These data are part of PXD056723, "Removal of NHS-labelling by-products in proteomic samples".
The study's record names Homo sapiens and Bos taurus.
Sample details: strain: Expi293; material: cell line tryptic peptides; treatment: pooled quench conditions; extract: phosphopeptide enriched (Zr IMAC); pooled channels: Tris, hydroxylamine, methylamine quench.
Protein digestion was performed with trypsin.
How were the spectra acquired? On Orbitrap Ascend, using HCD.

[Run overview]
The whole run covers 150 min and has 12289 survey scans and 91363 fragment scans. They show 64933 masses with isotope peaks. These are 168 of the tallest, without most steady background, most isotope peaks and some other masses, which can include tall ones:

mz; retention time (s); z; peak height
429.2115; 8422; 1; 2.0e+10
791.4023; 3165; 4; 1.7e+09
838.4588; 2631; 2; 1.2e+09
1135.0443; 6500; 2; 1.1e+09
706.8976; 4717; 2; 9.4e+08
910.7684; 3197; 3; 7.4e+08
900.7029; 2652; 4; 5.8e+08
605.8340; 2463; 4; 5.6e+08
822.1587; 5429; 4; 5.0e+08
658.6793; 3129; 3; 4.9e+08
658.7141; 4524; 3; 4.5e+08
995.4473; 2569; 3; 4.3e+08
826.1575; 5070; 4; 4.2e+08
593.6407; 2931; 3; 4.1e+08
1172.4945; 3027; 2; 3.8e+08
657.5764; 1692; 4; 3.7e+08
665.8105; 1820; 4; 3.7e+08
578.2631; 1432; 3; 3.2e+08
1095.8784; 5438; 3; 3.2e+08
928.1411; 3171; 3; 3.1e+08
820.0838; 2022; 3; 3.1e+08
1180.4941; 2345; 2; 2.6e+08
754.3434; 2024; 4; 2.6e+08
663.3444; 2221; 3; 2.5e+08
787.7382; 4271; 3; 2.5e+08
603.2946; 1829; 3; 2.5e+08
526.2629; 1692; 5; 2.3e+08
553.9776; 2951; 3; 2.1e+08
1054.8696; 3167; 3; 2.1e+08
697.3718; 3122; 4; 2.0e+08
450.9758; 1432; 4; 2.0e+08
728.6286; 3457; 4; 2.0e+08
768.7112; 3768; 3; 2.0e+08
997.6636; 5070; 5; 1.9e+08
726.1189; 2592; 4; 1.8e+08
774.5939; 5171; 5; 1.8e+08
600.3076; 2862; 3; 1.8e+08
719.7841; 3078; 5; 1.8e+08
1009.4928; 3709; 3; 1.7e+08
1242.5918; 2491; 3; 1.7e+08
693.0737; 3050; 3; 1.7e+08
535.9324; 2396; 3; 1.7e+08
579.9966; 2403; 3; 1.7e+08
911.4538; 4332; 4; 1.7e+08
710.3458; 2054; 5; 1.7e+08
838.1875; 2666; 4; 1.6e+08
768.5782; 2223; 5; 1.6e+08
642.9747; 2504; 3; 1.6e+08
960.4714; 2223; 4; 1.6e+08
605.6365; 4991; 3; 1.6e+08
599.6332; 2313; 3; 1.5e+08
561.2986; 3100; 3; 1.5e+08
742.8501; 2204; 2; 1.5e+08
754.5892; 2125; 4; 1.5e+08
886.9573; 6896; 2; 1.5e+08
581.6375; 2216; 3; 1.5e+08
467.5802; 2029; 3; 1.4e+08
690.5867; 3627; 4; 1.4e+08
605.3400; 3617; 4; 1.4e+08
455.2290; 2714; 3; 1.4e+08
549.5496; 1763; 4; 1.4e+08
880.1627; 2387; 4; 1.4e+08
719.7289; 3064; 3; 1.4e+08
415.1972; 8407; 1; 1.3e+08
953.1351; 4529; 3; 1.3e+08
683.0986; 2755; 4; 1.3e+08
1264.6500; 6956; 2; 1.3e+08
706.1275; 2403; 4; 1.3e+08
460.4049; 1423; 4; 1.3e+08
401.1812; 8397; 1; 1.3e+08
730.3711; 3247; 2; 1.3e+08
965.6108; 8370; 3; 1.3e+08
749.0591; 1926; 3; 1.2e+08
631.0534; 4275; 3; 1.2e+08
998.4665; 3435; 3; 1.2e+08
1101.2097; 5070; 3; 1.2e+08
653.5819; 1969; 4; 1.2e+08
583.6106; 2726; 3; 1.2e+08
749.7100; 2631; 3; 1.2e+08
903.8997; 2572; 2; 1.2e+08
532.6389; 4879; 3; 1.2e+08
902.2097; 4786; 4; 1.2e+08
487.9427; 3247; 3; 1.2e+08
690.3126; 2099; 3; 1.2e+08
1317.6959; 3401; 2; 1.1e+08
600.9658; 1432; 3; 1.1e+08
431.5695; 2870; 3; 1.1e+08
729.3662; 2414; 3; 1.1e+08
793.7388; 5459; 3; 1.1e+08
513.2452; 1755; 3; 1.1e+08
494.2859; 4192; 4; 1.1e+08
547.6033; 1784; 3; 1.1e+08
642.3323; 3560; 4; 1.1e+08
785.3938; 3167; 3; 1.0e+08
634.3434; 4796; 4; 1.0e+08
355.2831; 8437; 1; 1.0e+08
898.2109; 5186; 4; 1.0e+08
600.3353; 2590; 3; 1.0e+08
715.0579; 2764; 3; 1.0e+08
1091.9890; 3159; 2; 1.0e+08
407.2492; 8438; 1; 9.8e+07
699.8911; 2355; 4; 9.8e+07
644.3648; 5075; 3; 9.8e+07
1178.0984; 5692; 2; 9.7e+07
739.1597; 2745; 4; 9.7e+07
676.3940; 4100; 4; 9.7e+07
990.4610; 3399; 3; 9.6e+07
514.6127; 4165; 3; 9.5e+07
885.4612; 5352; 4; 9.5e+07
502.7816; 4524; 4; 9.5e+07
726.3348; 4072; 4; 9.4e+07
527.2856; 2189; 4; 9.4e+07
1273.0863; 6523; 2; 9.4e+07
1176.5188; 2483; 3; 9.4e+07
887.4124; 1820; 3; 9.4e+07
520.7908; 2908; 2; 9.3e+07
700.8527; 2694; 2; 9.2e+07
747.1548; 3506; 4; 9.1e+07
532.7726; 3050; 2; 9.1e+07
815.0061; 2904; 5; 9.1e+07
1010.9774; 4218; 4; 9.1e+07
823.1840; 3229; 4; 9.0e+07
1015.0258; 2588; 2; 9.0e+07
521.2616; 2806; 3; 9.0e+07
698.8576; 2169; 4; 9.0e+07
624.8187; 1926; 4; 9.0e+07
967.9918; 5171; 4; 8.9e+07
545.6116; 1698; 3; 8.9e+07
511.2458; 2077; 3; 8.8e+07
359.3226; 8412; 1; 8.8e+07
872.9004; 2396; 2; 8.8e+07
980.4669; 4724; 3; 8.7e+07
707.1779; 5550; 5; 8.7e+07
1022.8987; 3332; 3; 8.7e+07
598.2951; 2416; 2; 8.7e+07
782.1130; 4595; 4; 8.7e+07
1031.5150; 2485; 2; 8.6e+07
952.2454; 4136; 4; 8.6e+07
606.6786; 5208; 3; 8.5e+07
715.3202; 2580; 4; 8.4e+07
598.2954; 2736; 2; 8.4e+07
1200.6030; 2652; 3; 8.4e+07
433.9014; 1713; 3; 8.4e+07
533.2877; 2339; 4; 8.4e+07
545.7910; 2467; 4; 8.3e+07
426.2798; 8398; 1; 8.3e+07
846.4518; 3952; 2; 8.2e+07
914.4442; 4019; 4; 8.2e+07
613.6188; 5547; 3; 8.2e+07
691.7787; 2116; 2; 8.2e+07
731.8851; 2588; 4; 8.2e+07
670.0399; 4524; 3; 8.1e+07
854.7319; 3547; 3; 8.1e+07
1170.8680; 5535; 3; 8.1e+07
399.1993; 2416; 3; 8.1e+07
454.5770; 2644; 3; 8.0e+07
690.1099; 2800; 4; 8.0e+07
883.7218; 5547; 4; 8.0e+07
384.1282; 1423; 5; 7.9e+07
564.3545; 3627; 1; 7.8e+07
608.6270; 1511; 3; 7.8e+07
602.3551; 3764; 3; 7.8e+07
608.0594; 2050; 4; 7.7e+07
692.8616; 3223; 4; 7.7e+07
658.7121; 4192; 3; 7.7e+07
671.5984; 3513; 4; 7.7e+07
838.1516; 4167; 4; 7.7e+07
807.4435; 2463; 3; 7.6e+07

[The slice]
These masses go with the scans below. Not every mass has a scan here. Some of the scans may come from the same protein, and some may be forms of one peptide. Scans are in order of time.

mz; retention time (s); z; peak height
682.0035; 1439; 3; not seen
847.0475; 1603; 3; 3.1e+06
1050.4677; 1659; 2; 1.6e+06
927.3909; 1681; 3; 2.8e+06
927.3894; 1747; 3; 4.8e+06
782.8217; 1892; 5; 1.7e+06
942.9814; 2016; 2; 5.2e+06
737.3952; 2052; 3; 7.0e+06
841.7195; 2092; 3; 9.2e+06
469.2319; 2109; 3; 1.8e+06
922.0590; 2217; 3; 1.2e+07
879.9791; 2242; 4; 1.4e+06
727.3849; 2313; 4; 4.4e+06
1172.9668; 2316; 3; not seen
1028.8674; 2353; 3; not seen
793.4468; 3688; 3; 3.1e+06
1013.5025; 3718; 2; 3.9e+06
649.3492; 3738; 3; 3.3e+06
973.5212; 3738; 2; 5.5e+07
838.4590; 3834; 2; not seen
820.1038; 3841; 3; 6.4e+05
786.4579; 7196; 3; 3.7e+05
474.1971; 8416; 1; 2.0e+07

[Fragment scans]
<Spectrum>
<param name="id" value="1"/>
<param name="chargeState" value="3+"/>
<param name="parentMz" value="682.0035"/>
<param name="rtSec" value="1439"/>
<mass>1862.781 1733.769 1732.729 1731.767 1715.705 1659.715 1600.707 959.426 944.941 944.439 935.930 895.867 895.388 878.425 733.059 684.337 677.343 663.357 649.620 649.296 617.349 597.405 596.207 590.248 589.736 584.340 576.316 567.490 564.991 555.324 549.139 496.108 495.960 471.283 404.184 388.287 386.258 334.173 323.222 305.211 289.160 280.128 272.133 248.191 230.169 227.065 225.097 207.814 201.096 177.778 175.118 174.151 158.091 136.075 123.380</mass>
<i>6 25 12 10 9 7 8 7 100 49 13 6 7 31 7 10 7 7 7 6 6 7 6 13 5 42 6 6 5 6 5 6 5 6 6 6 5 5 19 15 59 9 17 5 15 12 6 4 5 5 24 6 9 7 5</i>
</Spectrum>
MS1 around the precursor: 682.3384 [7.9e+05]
Explained peaks: [(158.09, "y1-NH3"), (175.12, "y1"), (272.13, "y2-NH3"), (289.16, "y2"), (305.21, "intact tag"), (404.18, "y3"), (555.32, "b5^2"), (590.25, "y5"), (663.36, "b7^2"), (677.34, "b4"), (684.34, "y9^2"), (878.43, "b11^2")]
Ranked matches: {"[TMTpro]-GAEDK[TMTpro]SEEGEDNR": "99%"}

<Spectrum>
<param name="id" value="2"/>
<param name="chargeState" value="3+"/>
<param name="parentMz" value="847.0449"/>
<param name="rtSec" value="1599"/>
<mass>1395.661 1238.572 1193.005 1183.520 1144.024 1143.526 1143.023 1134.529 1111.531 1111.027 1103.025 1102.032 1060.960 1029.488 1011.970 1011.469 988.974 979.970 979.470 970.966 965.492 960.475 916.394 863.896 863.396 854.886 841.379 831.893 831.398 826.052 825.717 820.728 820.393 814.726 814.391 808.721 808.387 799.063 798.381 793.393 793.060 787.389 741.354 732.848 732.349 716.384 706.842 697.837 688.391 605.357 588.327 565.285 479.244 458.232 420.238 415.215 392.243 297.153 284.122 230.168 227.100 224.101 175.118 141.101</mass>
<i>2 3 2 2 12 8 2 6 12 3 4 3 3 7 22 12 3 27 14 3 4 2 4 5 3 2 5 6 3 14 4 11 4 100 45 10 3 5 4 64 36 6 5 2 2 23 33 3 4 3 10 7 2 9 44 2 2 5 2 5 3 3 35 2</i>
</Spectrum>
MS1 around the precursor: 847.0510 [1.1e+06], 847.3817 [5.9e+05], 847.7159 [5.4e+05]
Explained peaks: [(175.12, "y1"), (284.12, "internal PGE"), (297.15, "internal PAQ"), (392.24, "a1"), (415.22, "y8^2"), (420.24, "b1"), (458.23, "y4"), (479.24, "y9^2"), (565.29, "y11^2"), (588.33, "b3"), (688.39, "a4"), (697.84, "y14-H2O^2"), (706.84, "y14^2"), (716.38, "b4"), (741.35, "y15-H3PO4^2"), (814.39, "p-H3PO4^3"), (814.73, "p-H3PO4^3+i"), (825.72, "p-CH4SO^3"), (841.38, "p-NH3^3"), (863.40, "y17-H3PO4^2"), (863.90, "y17-H3PO4^2+i"), (960.48, "b6"), (1011.47, "y20-H3PO4^2"), (1011.97, "y20-H3PO4^2+i"), (1029.49, "b7-H3PO4"), (1395.66, "y14-NH3")]
Ranked matches: {"[TMTpro]-DPAQPM[Oxidation]S[Phospho]PGEATQSGARPADR": "99%"}

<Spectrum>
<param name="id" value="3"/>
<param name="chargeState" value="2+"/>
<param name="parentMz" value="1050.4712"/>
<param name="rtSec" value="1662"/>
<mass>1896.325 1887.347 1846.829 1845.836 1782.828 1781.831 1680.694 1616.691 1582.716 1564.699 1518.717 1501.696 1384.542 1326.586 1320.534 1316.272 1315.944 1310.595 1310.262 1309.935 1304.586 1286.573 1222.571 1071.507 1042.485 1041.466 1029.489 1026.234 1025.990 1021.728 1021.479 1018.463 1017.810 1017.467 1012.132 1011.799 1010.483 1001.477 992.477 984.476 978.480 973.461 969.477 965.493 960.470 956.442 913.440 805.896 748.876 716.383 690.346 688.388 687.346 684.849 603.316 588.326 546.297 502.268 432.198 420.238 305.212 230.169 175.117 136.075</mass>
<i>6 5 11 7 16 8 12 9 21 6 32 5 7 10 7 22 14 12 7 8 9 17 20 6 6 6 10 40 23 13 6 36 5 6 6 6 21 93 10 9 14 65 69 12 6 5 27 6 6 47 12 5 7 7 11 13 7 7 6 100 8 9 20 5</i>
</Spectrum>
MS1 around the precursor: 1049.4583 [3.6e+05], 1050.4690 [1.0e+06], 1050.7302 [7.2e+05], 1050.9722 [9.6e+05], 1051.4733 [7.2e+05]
Against scan 2, this peptide measures about 439.19 Da lighter. Recurring here: that scan's b1, b3, b4, b6 and y1.
Explained peaks: [(175.12, "y1"), (305.21, "intact tag"), (420.24, "b1"), (588.33, "b3"), (688.39, "a4"), (690.35, "y7"), (716.38, "b4"), (956.44, "y10-NH3"), (960.47, "b6"), (973.46, "y10"), (1001.48, "p-H3PO4^2"), (1018.46, "p-CH4SO^2"), (1029.49, "b7-H3PO4"), (1041.47, "p-H2O^2"), (1042.49, "y11-H3PO4"), (1286.57, "y13-H3PO4"), (1384.54, "y13"), (1582.72, "y16-H3PO4"), (1616.69, "y16-CH4SO"), (1680.69, "y16")]
Ranked matches: {"[TMTpro]-DPAQPM[Oxidation]S[Phospho]PGEATQSGAR": "80%", "something else": "20%"}

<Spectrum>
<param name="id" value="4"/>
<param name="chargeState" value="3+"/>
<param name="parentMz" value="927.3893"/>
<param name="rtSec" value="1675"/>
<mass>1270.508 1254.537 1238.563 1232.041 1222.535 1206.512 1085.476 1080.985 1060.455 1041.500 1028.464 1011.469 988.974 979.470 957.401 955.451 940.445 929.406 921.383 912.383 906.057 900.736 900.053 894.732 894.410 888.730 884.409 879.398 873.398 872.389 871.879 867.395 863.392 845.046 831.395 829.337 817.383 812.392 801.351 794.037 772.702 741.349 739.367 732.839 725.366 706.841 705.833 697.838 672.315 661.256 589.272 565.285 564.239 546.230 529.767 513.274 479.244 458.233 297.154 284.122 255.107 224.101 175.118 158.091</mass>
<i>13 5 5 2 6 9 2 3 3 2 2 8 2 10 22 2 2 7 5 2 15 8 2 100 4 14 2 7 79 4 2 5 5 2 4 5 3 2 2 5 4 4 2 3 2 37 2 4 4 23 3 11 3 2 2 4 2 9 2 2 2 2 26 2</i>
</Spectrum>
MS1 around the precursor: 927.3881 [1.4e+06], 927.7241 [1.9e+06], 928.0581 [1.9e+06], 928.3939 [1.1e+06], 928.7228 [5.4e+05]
Against scan 2, the neutral mass is about 241.03 Da heavier. Shared peaks include scan 2's y1, y4, y9^2, y11^2 and y14^2. Shifted by that mass: that scan's b1 to 661.26 (b5 here), b4 to 957.40 (b8 here).
Explained peaks: [(158.09, "y1-NH3"), (175.12, "y1"), (284.12, "internal DPA"), (297.15, "internal PAQ"), (458.23, "y4"), (479.24, "y9^2"), (529.77, "y10^2"), (546.23, "b4"), (565.29, "y11^2"), (661.26, "b5"), (697.84, "y14-H2O^2"), (706.84, "y14^2"), (725.37, "y7-NH3"), (741.35, "y15-H3PO4^2"), (801.35, "a7"), (812.39, "y8-NH3"), (829.34, "b7"), (863.39, "y17-H3PO4^2"), (894.73, "p-H3PO4^3"), (906.06, "p-CH4SO^3"), (912.38, "y17^2"), (921.38, "p-H2O^3"), (929.41, "a8"), (940.45, "y9-NH3"), (957.40, "b8"), (1011.47, "y20-H3PO4^2"), (1028.46, "y20-CH4SO^2"), (1041.50, "y10-NH3"), (1060.46, "y20^2"), (1254.54, "b24-H3PO4^2"), (1270.51, "b11-H3PO4")]
Ranked matches: {"[Acetyl]-MESRDPAQPM[Oxidation]S[Phospho]PGEATQSGARPADR": "90%"}

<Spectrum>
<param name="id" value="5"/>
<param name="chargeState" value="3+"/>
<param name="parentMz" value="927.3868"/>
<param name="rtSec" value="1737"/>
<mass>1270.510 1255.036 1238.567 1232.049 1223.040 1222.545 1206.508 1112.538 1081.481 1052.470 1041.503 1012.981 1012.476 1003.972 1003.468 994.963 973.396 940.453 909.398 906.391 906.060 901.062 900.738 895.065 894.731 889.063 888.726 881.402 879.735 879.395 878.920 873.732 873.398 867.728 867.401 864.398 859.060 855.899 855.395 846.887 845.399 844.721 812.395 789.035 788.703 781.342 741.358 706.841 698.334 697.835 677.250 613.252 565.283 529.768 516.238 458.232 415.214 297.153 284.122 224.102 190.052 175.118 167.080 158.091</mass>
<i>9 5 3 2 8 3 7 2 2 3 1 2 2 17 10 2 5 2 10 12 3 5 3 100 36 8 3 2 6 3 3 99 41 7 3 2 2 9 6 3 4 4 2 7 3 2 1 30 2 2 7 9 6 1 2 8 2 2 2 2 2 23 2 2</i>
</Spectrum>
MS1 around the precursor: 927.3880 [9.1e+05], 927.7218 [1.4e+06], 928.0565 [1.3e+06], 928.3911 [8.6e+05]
The same precursor as scan 4. A modification may sit on another residue here, which would move the fragments between the two sites. Shared peaks include scan 4's y1, y4, y10^2, y11^2 and y14^2.
Explained peaks: [(158.09, "y1-NH3"), (175.12, "y1"), (190.05, "b1"), (284.12, "internal DPA"), (297.15, "internal PAQ"), (415.21, "y8^2"), (458.23, "y4"), (529.77, "y10^2"), (565.28, "y11^2"), (613.25, "b5-CH4SO"), (677.25, "b5"), (697.84, "y14-H2O^2"), (698.33, "y14-NH3^2"), (706.84, "y14^2"), (741.36, "y15-H3PO4^2"), (781.34, "y15-H2O^2"), (812.40, "y8-NH3"), (855.40, "y17-H3PO4^2"), (855.90, "y17-H3PO4^2+i"), (894.73, "p-H3PO4^3"), (895.07, "p-H3PO4^3+i"), (906.06, "p-CH4SO^3"), (909.40, "b8-CH4SO"), (940.45, "y9-NH3"), (973.40, "b8"), (1003.47, "y20-H3PO4^2"), (1003.97, "y20-H3PO4^2+i"), (1041.50, "y10-NH3"), (1112.54, "y11-NH3"), (1270.51, "b11-H3PO4")]
Ranked matches: {"[Acetyl]-M[Oxidation]ESRDPAQPMS[Phospho]PGEATQSGARPADR": "90%"}

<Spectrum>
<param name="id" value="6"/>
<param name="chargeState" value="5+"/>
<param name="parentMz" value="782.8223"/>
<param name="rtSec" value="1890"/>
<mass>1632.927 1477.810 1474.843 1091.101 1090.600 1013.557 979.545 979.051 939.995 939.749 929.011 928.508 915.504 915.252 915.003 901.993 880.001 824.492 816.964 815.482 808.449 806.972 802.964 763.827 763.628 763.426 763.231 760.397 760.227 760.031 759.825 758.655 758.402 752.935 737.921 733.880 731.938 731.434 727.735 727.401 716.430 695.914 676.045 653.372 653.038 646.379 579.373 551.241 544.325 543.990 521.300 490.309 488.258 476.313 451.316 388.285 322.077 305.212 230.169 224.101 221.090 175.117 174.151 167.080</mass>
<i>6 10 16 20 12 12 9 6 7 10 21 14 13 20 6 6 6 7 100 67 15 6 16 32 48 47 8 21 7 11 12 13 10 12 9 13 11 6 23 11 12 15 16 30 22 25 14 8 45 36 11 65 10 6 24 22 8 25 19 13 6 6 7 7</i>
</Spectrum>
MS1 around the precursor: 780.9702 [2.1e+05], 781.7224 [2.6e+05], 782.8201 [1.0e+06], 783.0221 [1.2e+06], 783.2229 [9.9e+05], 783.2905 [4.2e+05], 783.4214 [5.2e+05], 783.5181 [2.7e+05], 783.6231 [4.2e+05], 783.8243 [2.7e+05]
Explained peaks: [(305.21, "intact tag"), (322.08, "internal PGS[Phospho]"), (451.32, "y1"), (490.31, "b3^2"), (543.99, "y9^3"), (544.33, "y9^3+i"), (579.37, "y2"), (646.38, "b6^2"), (653.04, "y12^3"), (653.37, "y12^3+i"), (695.91, "b7^2"), (716.43, "y3"), (731.43, "y7^2"), (752.94, "b8^2"), (763.23, "p-H3PO4^5"), (806.97, "y9-NH3^2"), (808.45, "b10-NH3^2"), (815.48, "y9^2"), (816.96, "b10^2"), (880.00, "y10^2"), (928.51, "b13-H3PO4^2"), (929.01, "b13-H3PO4^2+i"), (979.05, "y12^2"), (979.55, "y12^2+i"), (1013.56, "y13-H3PO4^2"), (1090.60, "y15-H3PO4^2"), (1091.10, "y15-H3PO4^2+i"), (1632.93, "b10")]
Ranked matches: {"[TMTpro]-NQK[TMTpro]PSQVNGAPGS[Phospho]PTEPAGQK[TMTpro]QHQK[TMTpro]": "99%"}

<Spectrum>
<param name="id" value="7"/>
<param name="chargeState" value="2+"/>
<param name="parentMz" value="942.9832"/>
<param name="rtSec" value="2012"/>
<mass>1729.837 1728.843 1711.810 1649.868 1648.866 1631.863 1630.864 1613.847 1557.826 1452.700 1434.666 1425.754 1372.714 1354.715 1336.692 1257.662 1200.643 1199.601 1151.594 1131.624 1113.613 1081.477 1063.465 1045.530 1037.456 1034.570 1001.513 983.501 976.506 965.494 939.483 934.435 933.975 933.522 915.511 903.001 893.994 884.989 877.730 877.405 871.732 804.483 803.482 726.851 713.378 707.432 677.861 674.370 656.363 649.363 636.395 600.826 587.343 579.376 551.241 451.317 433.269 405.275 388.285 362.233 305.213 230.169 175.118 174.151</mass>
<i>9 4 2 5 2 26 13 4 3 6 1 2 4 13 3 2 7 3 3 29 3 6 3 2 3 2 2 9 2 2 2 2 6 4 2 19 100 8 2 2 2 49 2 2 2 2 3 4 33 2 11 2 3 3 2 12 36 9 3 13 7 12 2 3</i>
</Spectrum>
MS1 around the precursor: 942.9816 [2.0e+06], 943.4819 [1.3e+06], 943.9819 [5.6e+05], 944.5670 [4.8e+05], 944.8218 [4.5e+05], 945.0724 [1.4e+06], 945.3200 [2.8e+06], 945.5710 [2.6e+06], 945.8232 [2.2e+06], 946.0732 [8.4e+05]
Explained peaks: [(305.21, "intact tag"), (362.23, "b1"), (405.28, "a2"), (433.27, "b2"), (451.32, "y1"), (579.38, "y2"), (587.34, "b4"), (600.83, "y9-H3PO4^2"), (636.40, "y3"), (656.36, "b5-H3PO4"), (677.86, "y11-H3PO4^2"), (707.43, "y4"), (713.38, "y12-H3PO4^2"), (726.85, "y11^2"), (804.48, "y5"), (893.99, "p-H3PO4^2"), (915.51, "y6-H2O"), (933.52, "y6"), (933.98, "p-H2O^2"), (934.44, "b7-H2O"), (983.50, "b8-H3PO4"), (1034.57, "y7"), (1063.47, "b8-H2O"), (1081.48, "b8"), (1113.61, "y8-H2O"), (1131.62, "y8"), (1151.59, "b10-H3PO4"), (1200.64, "y9-H3PO4"), (1257.66, "y10-H3PO4"), (1354.72, "y11-H3PO4"), (1425.75, "y12-H3PO4"), (1452.70, "y11")]
Ranked matches: {"[TMTpro]-GAPGS[Phospho]PTEPAGQK[TMTpro]": "99%"}

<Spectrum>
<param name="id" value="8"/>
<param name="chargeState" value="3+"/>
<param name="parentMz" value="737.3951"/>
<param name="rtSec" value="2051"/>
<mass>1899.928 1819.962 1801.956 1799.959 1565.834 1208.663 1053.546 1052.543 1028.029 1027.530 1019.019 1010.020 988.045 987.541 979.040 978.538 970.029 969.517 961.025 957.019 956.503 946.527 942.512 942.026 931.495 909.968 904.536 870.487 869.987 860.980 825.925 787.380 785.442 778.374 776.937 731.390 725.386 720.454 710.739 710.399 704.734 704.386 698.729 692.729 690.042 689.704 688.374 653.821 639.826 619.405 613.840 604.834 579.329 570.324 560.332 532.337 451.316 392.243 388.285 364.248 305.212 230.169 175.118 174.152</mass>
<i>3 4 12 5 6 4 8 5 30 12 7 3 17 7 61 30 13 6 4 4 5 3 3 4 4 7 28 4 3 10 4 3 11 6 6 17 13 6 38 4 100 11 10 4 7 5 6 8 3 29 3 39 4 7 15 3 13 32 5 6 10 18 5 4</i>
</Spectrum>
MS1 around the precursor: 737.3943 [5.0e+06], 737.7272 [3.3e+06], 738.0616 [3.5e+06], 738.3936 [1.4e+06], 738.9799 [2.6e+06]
Explained peaks: [(305.21, "intact tag"), (364.25, "a1"), (392.24, "b1"), (451.32, "y1"), (532.34, "a3"), (560.33, "b3"), (570.32, "b9^2"), (604.83, "b10-H3PO4^2"), (619.41, "y3"), (653.82, "b10^2"), (704.73, "p-H3PO4^3"), (720.45, "y4"), (731.39, "p-H2O^3"), (776.94, "y13-H3PO4^2"), (785.44, "b6"), (787.38, "b13-H2O^2"), (825.93, "y13^2"), (860.98, "y15-H3PO4^2"), (904.54, "y6"), (909.97, "y15^2"), (1208.66, "b10-H3PO4")]
Ranked matches: {"[TMTpro]-SPAPGAPTRS[Phospho]PSTPAK[TMTpro]": "99%"}

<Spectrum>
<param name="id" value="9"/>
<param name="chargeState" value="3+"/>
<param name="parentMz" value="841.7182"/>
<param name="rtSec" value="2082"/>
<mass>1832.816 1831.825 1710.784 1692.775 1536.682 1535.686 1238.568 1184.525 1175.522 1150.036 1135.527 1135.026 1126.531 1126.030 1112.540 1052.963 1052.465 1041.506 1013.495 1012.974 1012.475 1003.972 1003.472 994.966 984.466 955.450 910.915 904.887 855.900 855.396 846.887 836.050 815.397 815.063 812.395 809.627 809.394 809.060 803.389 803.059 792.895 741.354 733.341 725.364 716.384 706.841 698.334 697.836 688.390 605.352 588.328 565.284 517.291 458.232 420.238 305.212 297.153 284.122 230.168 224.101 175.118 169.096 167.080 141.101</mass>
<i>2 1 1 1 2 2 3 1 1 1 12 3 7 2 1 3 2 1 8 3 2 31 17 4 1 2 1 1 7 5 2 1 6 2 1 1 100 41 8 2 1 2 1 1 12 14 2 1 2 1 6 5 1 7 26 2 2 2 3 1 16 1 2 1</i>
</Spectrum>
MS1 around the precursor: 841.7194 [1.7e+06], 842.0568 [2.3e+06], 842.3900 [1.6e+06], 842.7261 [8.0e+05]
Relative to scan 2, the neutral mass is about 15.98 Da lighter. Recurring here: scan 2's b1, b3, b4, y1, y4, y11^2 and y14^2.
Explained peaks: [(141.10, "internal PA-CO"), (169.10, "internal PA"), (175.12, "y1"), (284.12, "internal PGE"), (297.15, "internal PAQ"), (305.21, "intact tag"), (420.24, "b1"), (458.23, "y4"), (517.29, "b2"), (565.28, "y11^2"), (588.33, "b3"), (688.39, "a4"), (697.84, "y14-H2O^2"), (698.33, "y14-NH3^2"), (706.84, "y14^2"), (716.38, "b4"), (725.36, "y7-NH3"), (741.35, "y15-H3PO4^2"), (809.06, "p-H3PO4^3"), (809.39, "p-H3PO4^3+i"), (812.40, "y8-NH3"), (836.05, "p-NH3^3"), (855.40, "y17-H3PO4^2"), (855.90, "y17-H3PO4^2+i"), (984.47, "b17-H3PO4^2"), (1003.47, "y20-H3PO4^2"), (1003.97, "y20-H3PO4^2+i"), (1013.50, "b7-H3PO4"), (1041.51, "y10-NH3"), (1052.47, "y20^2"), (1052.96, "y20^2+i"), (1112.54, "y11-NH3"), (1126.03, "b20-H3PO4^2")]
Ranked matches: {"[TMTpro]-DPAQPMS[Phospho]PGEATQSGARPADR": "90%"}

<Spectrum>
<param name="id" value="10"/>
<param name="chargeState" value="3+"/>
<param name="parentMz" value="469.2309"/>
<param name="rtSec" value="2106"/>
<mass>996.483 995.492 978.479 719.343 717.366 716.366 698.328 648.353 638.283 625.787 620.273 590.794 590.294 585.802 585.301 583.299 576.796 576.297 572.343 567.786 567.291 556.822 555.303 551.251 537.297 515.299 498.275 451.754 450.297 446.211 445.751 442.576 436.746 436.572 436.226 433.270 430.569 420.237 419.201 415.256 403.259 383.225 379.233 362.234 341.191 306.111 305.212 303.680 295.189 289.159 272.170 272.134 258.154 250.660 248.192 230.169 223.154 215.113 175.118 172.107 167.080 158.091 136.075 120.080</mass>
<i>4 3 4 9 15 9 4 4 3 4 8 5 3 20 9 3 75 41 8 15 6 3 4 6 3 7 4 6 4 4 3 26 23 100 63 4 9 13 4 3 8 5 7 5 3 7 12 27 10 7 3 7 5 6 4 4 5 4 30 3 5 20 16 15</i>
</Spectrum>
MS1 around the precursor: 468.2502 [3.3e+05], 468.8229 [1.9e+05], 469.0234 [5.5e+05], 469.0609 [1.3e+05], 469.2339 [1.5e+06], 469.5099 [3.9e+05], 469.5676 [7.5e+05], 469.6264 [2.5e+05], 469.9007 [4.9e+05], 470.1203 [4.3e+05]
Explained peaks: [(120.08, "imm. F"), (158.09, "y1-NH3"), (175.12, "y1"), (215.11, "y2-NH3"), (272.13, "y3-NH3"), (289.16, "y3"), (295.19, "b3^2"), (305.21, "intact tag"), (362.23, "b1"), (379.23, "b5-H3PO4^2"), (415.26, "b2-H2O"), (419.20, "y4-NH3"), (433.27, "b2"), (436.23, "y4"), (436.57, "p-H3PO4^3"), (436.75, "b6-H3PO4^2"), (551.25, "y5"), (572.34, "b3-NH3"), (620.27, "y6-H3PO4"), (719.34, "y7-H3PO4")]
Ranked matches: {"[TMTpro]-GARVS[Phospho]DFGGR": "99%"}

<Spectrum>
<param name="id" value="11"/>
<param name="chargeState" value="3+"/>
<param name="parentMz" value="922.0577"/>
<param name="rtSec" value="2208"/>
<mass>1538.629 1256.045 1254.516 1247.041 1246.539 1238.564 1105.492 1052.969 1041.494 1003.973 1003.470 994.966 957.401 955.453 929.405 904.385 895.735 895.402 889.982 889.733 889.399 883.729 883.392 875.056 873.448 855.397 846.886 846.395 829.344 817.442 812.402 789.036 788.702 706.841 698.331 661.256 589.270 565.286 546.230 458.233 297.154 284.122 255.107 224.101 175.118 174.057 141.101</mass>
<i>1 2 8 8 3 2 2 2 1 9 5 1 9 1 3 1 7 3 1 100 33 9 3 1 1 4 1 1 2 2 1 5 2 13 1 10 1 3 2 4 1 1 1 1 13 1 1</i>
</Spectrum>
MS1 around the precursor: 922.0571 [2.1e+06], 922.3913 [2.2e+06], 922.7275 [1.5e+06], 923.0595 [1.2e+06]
Compared with scan 5, this peptide measures about 15.99 Da lighter. The peaks in common include scan 5's y1, y4, y11^2 and y14^2. Moved by the same mass: that scan's b5 to 661.26, b8 to 957.40.
Explained peaks: [(174.06, "b1"), (175.12, "y1"), (284.12, "internal DPA"), (297.15, "internal PAQ"), (458.23, "y4"), (546.23, "b4"), (565.29, "y11^2"), (661.26, "b5"), (698.33, "y14-NH3^2"), (706.84, "y14^2"), (812.40, "y8-NH3"), (829.34, "b7"), (855.40, "y17-H3PO4^2"), (889.40, "p-H3PO4^3"), (889.73, "p-H3PO4^3+i"), (904.39, "y17^2"), (929.41, "a8"), (957.40, "b8"), (1003.47, "y20-H3PO4^2"), (1003.97, "y20-H3PO4^2+i"), (1041.49, "y10-NH3"), (1246.54, "b24-H3PO4^2"), (1247.04, "b24-H3PO4^2+i"), (1254.52, "b11-H3PO4")]
Ranked matches: {"[Acetyl]-MESRDPAQPMS[Phospho]PGEATQSGARPADR": "90%"}

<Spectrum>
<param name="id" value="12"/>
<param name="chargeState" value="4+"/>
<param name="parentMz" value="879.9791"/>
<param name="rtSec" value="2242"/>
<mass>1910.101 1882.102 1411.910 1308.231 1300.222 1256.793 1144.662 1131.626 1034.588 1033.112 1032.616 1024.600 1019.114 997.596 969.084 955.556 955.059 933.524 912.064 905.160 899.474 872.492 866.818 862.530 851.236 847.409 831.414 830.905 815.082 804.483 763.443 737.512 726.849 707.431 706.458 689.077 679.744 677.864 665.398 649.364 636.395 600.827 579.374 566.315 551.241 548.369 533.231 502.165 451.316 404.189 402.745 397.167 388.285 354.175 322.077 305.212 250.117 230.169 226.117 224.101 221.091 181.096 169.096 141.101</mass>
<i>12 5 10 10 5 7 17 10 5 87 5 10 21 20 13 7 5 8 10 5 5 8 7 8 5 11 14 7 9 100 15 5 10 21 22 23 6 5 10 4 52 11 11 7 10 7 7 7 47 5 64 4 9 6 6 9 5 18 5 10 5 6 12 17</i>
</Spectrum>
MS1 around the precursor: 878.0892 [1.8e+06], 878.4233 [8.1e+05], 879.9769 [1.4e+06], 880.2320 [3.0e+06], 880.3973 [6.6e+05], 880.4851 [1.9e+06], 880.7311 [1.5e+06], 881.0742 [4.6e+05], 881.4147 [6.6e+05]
Compared with scan 7, the neutral mass is about 1631.94 Da heavier. The peaks in common include that scan's y1, y2, y3, y4, y5, y6, y8 and y11^2.
Explained peaks: [(141.10, "internal AP-CO"), (169.10, "internal AP"), (226.12, "internal GAP"), (305.21, "intact tag"), (322.08, "internal PGS[Phospho]"), (354.18, "internal PAGQ"), (402.75, "y5^2"), (451.32, "y1"), (566.32, "y8^2"), (579.37, "y2"), (600.83, "y9-H3PO4^2"), (636.40, "y3"), (665.40, "b10^3"), (677.86, "y11-H3PO4^2"), (689.08, "b11^3"), (706.46, "b4^2"), (707.43, "y4"), (726.85, "y11^2"), (737.51, "b1"), (804.48, "y5"), (862.53, "b7^2"), (912.06, "b8^2"), (933.52, "y6"), (969.08, "b9^2"), (997.60, "b10^2"), (1024.60, "b11-NH3^2"), (1033.11, "b11^2"), (1131.63, "y8"), (1144.66, "b14-H3PO4^2"), (1308.23, "b17-H3PO4^2"), (1411.91, "b4")]
Ranked matches: {"[TMTpro]-K[TMTpro]NQK[TMTpro]PSQVNGAPGS[Phospho]PTEPAGQK[TMTpro]": "99%"}

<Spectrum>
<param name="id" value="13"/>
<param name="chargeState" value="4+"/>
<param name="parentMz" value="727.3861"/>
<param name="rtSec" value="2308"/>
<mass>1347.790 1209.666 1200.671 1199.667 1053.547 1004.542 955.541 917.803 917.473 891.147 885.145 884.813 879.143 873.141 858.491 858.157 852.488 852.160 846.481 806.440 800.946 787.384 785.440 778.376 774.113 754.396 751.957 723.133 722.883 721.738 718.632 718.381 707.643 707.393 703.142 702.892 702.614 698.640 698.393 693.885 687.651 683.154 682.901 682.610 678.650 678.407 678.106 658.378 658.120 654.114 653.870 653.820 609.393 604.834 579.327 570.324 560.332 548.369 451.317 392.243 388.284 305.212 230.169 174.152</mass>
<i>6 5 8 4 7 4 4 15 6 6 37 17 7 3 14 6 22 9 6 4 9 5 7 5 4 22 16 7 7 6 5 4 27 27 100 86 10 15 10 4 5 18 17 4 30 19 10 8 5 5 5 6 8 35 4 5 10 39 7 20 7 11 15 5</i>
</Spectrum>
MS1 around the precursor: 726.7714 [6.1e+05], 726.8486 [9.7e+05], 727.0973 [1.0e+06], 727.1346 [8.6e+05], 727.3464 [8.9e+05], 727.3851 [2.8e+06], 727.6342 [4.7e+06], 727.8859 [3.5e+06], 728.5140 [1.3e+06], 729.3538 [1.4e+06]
Compared with scan 8, the neutral mass is about 696.35 Da heavier. Shared peaks include scan 8's b1, b3, b6, b9^2, b10^2 and y1.
Explained peaks: [(305.21, "intact tag"), (392.24, "b1"), (451.32, "y1"), (548.37, "y2"), (560.33, "b3"), (570.32, "b9^2"), (604.83, "b10-H3PO4^2"), (609.39, "y6-H3PO4^2"), (653.82, "b10^2"), (658.38, "y6^2"), (702.89, "p-H3PO4^4"), (703.14, "p-H3PO4^4+i"), (722.88, "p-H2O^4"), (723.13, "p-NH3^4"), (751.96, "y9-H3PO4^2"), (785.44, "b6"), (787.38, "b13-H2O^2"), (800.95, "y9^2")]
Ranked matches: {"[TMTpro]-SPAPGAPTRS[Phospho]PSTPAK[TMTpro]S[Phospho]PK[TMTpro]": "85%", "something else": "15%"}

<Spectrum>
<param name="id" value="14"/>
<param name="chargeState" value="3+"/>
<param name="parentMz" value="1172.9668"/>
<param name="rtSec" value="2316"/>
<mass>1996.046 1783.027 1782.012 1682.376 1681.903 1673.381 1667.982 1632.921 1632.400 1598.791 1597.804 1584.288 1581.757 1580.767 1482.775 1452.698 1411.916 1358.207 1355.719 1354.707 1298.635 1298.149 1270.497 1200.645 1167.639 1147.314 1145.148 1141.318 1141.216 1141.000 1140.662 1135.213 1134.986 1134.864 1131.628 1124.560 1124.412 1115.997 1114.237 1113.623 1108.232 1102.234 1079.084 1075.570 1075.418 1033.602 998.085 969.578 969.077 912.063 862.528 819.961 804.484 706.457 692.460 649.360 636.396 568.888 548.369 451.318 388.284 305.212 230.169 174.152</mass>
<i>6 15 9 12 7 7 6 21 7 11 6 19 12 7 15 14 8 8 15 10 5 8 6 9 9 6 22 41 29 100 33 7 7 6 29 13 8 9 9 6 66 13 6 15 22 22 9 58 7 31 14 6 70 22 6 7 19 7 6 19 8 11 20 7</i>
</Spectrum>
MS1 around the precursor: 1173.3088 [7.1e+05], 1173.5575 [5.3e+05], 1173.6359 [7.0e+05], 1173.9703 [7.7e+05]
The same neutral mass as scan 12, at another charge. The peaks in common include that scan's b4^2, b7^2, b8^2, b9^2, y1, y3, y5 and y8.
Explained peaks: [(305.21, "intact tag"), (451.32, "y1"), (636.40, "y3"), (706.46, "b4^2"), (804.48, "y5"), (862.53, "b7^2"), (912.06, "b8^2"), (969.08, "b9^2"), (1113.62, "y8-H2O"), (1131.63, "y8"), (1200.65, "y9-H3PO4"), (1298.64, "y9"), (1354.71, "y11-H3PO4"), (1355.72, "y11-H3PO4+i"), (1411.92, "b4"), (1452.70, "y11"), (1482.78, "y13-H3PO4"), (1580.77, "y13"), (1581.76, "y13+i")]
Ranked matches: {"[TMTpro]-K[TMTpro]NQK[TMTpro]PSQVNGAPGS[Phospho]PTEPAGQK[TMTpro]": "90%"}

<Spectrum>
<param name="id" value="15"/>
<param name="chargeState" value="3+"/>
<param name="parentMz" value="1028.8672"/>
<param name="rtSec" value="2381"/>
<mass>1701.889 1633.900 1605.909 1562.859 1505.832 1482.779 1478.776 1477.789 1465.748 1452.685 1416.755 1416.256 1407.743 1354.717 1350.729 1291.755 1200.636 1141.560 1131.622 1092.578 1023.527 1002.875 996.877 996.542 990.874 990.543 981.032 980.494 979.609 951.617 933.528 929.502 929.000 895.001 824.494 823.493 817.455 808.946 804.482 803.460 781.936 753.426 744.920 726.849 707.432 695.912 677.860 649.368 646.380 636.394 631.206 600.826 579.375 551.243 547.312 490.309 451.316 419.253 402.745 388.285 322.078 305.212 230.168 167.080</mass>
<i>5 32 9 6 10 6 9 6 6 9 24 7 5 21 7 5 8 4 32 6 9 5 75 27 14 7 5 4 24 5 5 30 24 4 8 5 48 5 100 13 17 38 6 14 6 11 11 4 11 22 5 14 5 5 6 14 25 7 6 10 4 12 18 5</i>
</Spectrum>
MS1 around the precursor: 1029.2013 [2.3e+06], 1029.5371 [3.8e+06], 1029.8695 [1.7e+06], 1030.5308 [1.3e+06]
Compared with scan 14, this peptide measures about 432.30 Da lighter. Shared peaks include scan 14's y1, y3, y5, y8 and y11. Shifted by that mass, divided by the ion's charge: that scan's b4 to 979.61 (b3 here), b4^2 to 490.31 (b3^2 here), b7^2 to 646.38 (b6^2 here), b8^2 to 695.91 (b7^2 here).
Explained peaks: [(305.21, "intact tag"), (322.08, "internal PGS[Phospho]"), (402.75, "y5^2"), (419.25, "b1"), (451.32, "y1"), (490.31, "b3^2"), (547.31, "b2"), (579.38, "y2"), (600.83, "y9-H3PO4^2"), (636.39, "y3"), (646.38, "b6^2"), (677.86, "y11-H3PO4^2"), (695.91, "b7^2"), (707.43, "y4"), (726.85, "y11^2"), (804.48, "y5"), (933.53, "y6"), (951.62, "a3"), (979.61, "b3"), (1131.62, "y8"), (1200.64, "y9-H3PO4"), (1291.76, "b6"), (1354.72, "y11-H3PO4"), (1452.69, "y11"), (1482.78, "y13-H3PO4")]
Ranked matches: {"[TMTpro]-NQK[TMTpro]PSQVNGAPGS[Phospho]PTEPAGQK[TMTpro]": "99%"}

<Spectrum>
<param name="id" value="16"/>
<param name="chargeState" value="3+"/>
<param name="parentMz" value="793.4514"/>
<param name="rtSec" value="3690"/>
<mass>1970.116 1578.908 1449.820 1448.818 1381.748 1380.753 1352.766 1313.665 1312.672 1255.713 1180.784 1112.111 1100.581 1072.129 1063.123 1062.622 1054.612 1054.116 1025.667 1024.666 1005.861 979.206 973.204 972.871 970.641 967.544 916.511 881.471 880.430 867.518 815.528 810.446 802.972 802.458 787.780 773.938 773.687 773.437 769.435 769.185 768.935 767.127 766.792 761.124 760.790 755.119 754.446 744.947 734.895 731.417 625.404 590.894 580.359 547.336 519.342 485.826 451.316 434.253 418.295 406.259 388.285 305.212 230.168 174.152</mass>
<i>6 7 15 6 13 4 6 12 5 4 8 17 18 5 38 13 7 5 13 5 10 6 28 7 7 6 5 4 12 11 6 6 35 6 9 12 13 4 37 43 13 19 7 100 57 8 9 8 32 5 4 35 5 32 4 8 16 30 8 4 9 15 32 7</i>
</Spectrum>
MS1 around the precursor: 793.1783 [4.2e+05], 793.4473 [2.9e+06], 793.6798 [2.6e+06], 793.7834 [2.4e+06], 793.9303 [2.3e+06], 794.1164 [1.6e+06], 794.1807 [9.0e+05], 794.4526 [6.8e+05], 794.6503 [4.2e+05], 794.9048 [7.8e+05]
Explained peaks: [(305.21, "intact tag"), (406.26, "a1"), (434.25, "b1"), (451.32, "y1"), (485.83, "y3^2"), (519.34, "a2"), (547.34, "b2"), (590.89, "y5^2"), (625.40, "y6-H3PO4^2"), (731.42, "b4"), (760.79, "p-H3PO4^3"), (761.12, "p-H3PO4^3+i"), (787.78, "p-NH3^3"), (802.46, "b5"), (867.52, "y11-H3PO4^2"), (916.51, "y11^2"), (970.64, "y3"), (1100.58, "b8-H3PO4"), (1180.78, "y5")]
Ranked matches: {"[TMTpro]-EIPSATQS[Phospho]PISK[TMTpro]K[TMTpro]": "98%"}

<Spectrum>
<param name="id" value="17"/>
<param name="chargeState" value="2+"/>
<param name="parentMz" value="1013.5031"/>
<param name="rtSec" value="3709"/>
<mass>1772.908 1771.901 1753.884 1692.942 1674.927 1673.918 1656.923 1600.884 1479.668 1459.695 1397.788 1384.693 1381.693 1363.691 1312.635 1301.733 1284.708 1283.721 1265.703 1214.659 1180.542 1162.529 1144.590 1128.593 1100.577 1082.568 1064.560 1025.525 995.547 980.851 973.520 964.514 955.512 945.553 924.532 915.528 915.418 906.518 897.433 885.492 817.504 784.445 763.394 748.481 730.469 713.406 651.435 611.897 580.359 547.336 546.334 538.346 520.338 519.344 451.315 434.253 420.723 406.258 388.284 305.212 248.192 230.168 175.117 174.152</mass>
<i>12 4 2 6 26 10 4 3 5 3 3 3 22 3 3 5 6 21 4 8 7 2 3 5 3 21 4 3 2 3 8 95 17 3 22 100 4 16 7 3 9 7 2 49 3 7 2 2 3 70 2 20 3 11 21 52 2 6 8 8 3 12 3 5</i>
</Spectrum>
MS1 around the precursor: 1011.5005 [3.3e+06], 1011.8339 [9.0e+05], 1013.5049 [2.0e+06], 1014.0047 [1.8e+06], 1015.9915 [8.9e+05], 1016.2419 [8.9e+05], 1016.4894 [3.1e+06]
Compared with scan 16, this peptide measures about 352.34 Da lighter. Shared peaks include that scan's b1, b2 and y1.
Explained peaks: [(305.21, "intact tag"), (406.26, "a1"), (434.25, "b1"), (451.32, "y1"), (519.34, "a2"), (520.34, "y2-H2O"), (538.35, "y2"), (547.34, "b2"), (651.44, "y3"), (713.41, "b4-H3PO4"), (730.47, "y4-H2O"), (748.48, "y4"), (784.45, "b5-H3PO4"), (817.50, "y5-H3PO4"), (885.49, "b6-H3PO4"), (945.55, "y6-H3PO4"), (964.51, "p-H3PO4^2"), (1025.53, "y6-H2O"), (1144.59, "y7"), (1180.54, "b8-H3PO4"), (1381.69, "y10-H3PO4"), (1479.67, "y10")]
Ranked matches: {"[TMTpro]-EIPS[Phospho]ATQS[Phospho]PISK[TMTpro]": "90%", "[TMTpro]-EIPSAT[Phospho]QS[Phospho]PISK[TMTpro]": "5%"}
The fragments leave the site open.

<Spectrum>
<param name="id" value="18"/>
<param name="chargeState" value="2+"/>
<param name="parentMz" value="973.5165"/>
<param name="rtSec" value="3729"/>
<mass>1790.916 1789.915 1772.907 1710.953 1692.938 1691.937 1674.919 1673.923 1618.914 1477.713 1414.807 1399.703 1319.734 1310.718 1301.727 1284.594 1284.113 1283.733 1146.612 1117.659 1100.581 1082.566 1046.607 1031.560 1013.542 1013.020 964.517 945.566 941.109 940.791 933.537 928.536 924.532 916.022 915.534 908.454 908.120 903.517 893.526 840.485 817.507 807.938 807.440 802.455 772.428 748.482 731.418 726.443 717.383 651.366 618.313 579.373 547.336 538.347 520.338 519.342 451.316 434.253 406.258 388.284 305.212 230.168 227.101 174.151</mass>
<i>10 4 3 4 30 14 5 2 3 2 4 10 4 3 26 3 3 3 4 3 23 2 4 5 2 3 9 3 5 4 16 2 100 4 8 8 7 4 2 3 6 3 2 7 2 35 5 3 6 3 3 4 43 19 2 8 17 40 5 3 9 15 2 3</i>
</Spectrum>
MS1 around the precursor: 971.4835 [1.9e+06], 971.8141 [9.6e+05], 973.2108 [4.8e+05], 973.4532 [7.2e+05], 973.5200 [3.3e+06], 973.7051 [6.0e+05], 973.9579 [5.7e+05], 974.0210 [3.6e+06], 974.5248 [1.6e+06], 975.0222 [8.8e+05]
Relative to scan 17, the neutral mass is about 79.97 Da lighter. Shared peaks include that scan's b1, b2, y1, y2 and y4. Moved by the same mass: that scan's y10 to 1399.70.
Explained peaks: [(305.21, "intact tag"), (406.26, "a1"), (434.25, "b1"), (451.32, "y1"), (519.34, "a2"), (520.34, "y2-H2O"), (538.35, "y2"), (547.34, "b2"), (651.37, "y10-H3PO4^2"), (731.42, "b4"), (748.48, "y4"), (802.46, "b5"), (817.51, "y5-H3PO4"), (924.53, "p-H3PO4^2"), (945.57, "y6-H3PO4"), (964.52, "p-H2O^2"), (1013.54, "b7-H2O"), (1031.56, "b7"), (1046.61, "y7-H3PO4"), (1100.58, "b8-H3PO4"), (1301.73, "y10-H3PO4"), (1310.72, "b10-H3PO4"), (1399.70, "y10"), (1414.81, "y11-H3PO4"), (1477.71, "b11-H2O")]
Ranked matches: {"[TMTpro]-EIPSATQS[Phospho]PISK[TMTpro]": "99%"}

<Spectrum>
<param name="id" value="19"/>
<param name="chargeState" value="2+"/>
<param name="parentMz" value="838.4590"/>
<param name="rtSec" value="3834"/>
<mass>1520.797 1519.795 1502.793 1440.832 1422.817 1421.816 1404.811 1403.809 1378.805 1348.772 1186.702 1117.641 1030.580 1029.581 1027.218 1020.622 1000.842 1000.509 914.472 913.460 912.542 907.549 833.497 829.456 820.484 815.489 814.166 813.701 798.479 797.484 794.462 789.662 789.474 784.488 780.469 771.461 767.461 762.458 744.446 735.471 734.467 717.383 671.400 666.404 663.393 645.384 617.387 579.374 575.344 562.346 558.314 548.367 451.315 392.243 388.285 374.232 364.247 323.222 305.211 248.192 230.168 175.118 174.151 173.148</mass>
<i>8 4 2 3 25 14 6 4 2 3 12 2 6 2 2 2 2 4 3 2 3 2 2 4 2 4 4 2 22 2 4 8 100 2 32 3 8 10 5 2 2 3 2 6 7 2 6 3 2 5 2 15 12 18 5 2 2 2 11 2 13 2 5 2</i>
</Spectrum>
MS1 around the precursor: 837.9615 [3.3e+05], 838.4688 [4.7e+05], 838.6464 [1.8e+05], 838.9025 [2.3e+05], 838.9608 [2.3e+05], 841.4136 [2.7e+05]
Explained peaks: [(305.21, "intact tag"), (364.25, "a1"), (392.24, "b1"), (451.32, "y1"), (558.31, "b3-H3PO4"), (562.35, "y3-NH3"), (579.37, "y3"), (666.40, "y4"), (671.40, "b4-H3PO4"), (784.49, "b5-H3PO4"), (789.47, "p-H3PO4^2"), (794.46, "y5"), (829.46, "p-H2O^2"), (907.55, "y6"), (912.54, "b6-H3PO4"), (1020.62, "y7"), (1186.70, "y9-H3PO4")]
Ranked matches: {"[TMTpro]-SPS[Phospho]LLQSGAK[TMTpro]": "95%"}

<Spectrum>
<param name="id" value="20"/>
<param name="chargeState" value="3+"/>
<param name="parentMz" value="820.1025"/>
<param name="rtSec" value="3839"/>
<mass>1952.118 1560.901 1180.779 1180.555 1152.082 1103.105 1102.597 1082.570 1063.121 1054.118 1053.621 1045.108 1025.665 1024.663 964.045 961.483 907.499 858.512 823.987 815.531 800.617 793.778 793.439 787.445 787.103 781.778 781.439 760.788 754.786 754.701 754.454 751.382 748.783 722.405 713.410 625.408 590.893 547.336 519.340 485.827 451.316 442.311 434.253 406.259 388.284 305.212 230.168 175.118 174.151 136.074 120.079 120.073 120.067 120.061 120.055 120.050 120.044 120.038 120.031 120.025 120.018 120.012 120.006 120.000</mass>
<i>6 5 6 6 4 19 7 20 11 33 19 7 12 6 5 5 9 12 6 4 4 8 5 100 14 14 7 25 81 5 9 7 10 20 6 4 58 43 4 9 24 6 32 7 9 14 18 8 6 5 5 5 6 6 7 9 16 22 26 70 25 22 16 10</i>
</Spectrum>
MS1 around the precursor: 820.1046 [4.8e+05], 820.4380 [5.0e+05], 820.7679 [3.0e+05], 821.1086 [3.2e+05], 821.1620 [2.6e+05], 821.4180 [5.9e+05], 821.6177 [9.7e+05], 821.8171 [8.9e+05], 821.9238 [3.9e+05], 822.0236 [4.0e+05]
Against scan 16, the neutral mass is about 79.95 Da heavier. The peaks in common include that scan's b1, b2, y1, y3^2, y5 and y5^2.
Explained peaks: [(305.21, "intact tag"), (406.26, "a1"), (434.25, "b1"), (442.31, "y2^2"), (451.32, "y1"), (485.83, "y3^2"), (519.34, "a2"), (547.34, "b2"), (590.89, "y5^2"), (625.41, "y6-H3PO4^2"), (713.41, "b4-H3PO4"), (787.45, "p-H3PO4^3"), (907.50, "y11-H3PO4^2"), (964.05, "y12-H3PO4^2"), (1180.56, "b8-H3PO4"), (1180.78, "y5")]
Ranked matches: {"[TMTpro]-EIPS[Phospho]ATQS[Phospho]PISK[TMTpro]K[TMTpro]": "70%", "[TMTpro]-EIPSAT[Phospho]QS[Phospho]PISK[TMTpro]K[TMTpro]": "25%"}
The fragments leave the site open.

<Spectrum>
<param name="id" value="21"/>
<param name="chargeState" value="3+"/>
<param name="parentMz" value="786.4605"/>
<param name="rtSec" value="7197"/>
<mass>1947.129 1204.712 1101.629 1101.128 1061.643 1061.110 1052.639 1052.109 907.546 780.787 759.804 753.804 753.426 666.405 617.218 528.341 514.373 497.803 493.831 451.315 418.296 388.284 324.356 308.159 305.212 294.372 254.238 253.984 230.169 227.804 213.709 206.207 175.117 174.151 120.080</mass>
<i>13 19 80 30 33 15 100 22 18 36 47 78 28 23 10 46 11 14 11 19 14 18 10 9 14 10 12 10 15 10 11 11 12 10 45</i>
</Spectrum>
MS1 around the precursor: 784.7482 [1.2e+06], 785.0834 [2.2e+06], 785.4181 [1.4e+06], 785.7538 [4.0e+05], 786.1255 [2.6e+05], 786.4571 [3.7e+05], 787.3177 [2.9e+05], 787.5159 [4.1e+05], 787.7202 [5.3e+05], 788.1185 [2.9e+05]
Compared with scan 19, the neutral mass is about 681.46 Da heavier. Shared peaks include that scan's y1, y4 and y6.
Explained peaks: [(305.21, "intact tag"), (418.30, "b1"), (451.32, "y1"), (493.83, "b6^2"), (528.34, "b7-H3PO4^2"), (666.41, "y4"), (753.80, "p-H3PO4^3"), (780.79, "p-NH3^3"), (907.55, "y6"), (1204.71, "y9")]
Ranked matches: {"[TMTpro]-LSLVIRS[Phospho]PSLLQSGAK[TMTpro]": "85%", "something else": "15%"}

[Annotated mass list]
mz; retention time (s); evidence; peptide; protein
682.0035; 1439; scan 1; [TMTpro]-GAEDK[TMTpro]SEEGEDNR; MYBBP1A
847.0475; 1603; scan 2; [TMTpro]-DPAQPM[Oxidation]S[Phospho]PGEATQSGARPADR; MYBBP1A
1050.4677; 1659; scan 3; [TMTpro]-DPAQPM[Oxidation]S[Phospho]PGEATQSGAR (uncertain); MYBBP1A, if the peptide is right
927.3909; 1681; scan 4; [Acetyl]-MESRDPAQPM[Oxidation]S[Phospho]PGEATQSGARPADR; MYBBP1A
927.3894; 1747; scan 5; [Acetyl]-M[Oxidation]ESRDPAQPMS[Phospho]PGEATQSGARPADR; MYBBP1A
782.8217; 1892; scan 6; [TMTpro]-NQK[TMTpro]PSQVNGAPGS[Phospho]PTEPAGQK[TMTpro]QHQK[TMTpro]; MYBBP1A
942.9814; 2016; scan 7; [TMTpro]-GAPGS[Phospho]PTEPAGQK[TMTpro]; MYBBP1A
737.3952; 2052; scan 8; [TMTpro]-SPAPGAPTRS[Phospho]PSTPAK[TMTpro]; MYBBP1A
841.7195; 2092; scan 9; [TMTpro]-DPAQPMS[Phospho]PGEATQSGARPADR; MYBBP1A
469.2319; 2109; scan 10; [TMTpro]-GARVS[Phospho]DFGGR; RPA1
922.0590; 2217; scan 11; [Acetyl]-MESRDPAQPMS[Phospho]PGEATQSGARPADR; MYBBP1A
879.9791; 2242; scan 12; [TMTpro]-K[TMTpro]NQK[TMTpro]PSQVNGAPGS[Phospho]PTEPAGQK[TMTpro]; MYBBP1A
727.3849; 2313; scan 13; [TMTpro]-SPAPGAPTRS[Phospho]PSTPAK[TMTpro]S[Phospho]PK[TMTpro]; MYBBP1A
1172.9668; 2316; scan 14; [TMTpro]-K[TMTpro]NQK[TMTpro]PSQVNGAPGS[Phospho]PTEPAGQK[TMTpro]; MYBBP1A
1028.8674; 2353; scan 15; [TMTpro]-NQK[TMTpro]PSQVNGAPGS[Phospho]PTEPAGQK[TMTpro]; MYBBP1A
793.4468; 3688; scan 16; [TMTpro]-EIPSATQS[Phospho]PISK[TMTpro]K[TMTpro]; MYBBP1A
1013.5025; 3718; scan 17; [TMTpro]-EIPS[Phospho]ATQS[Phospho]PISK[TMTpro] (site uncertain); MYBBP1A
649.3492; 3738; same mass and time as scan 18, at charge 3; [TMTpro]-EIPSATQS[Phospho]PISK[TMTpro]; MYBBP1A
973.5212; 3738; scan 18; [TMTpro]-EIPSATQS[Phospho]PISK[TMTpro]; MYBBP1A
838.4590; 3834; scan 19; [TMTpro]-SPS[Phospho]LLQSGAK[TMTpro]; MYBBP1A
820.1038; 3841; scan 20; [TMTpro]-EIPS[Phospho]ATQS[Phospho]PISK[TMTpro]K[TMTpro] (site uncertain); MYBBP1A
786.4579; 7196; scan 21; [TMTpro]-LSLVIRS[Phospho]PSLLQSGAK[TMTpro]; MYBBP1A
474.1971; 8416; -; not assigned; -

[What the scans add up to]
- Scans 1, 2, 4, 5, 6, 7, 8, 9, 11, 12, 13, 14, 15, 16, 17, 18, 19, 20 and 21: 13 peptides of Myb-binding protein 1A (MYBBP1A, Q9BQG0). These scans cover residues 1-25, 718-730, 1156-1168, 1232-1250, 1254-1279 and 1302-1317 of its 1328 residues. Scan 3 may belong here too.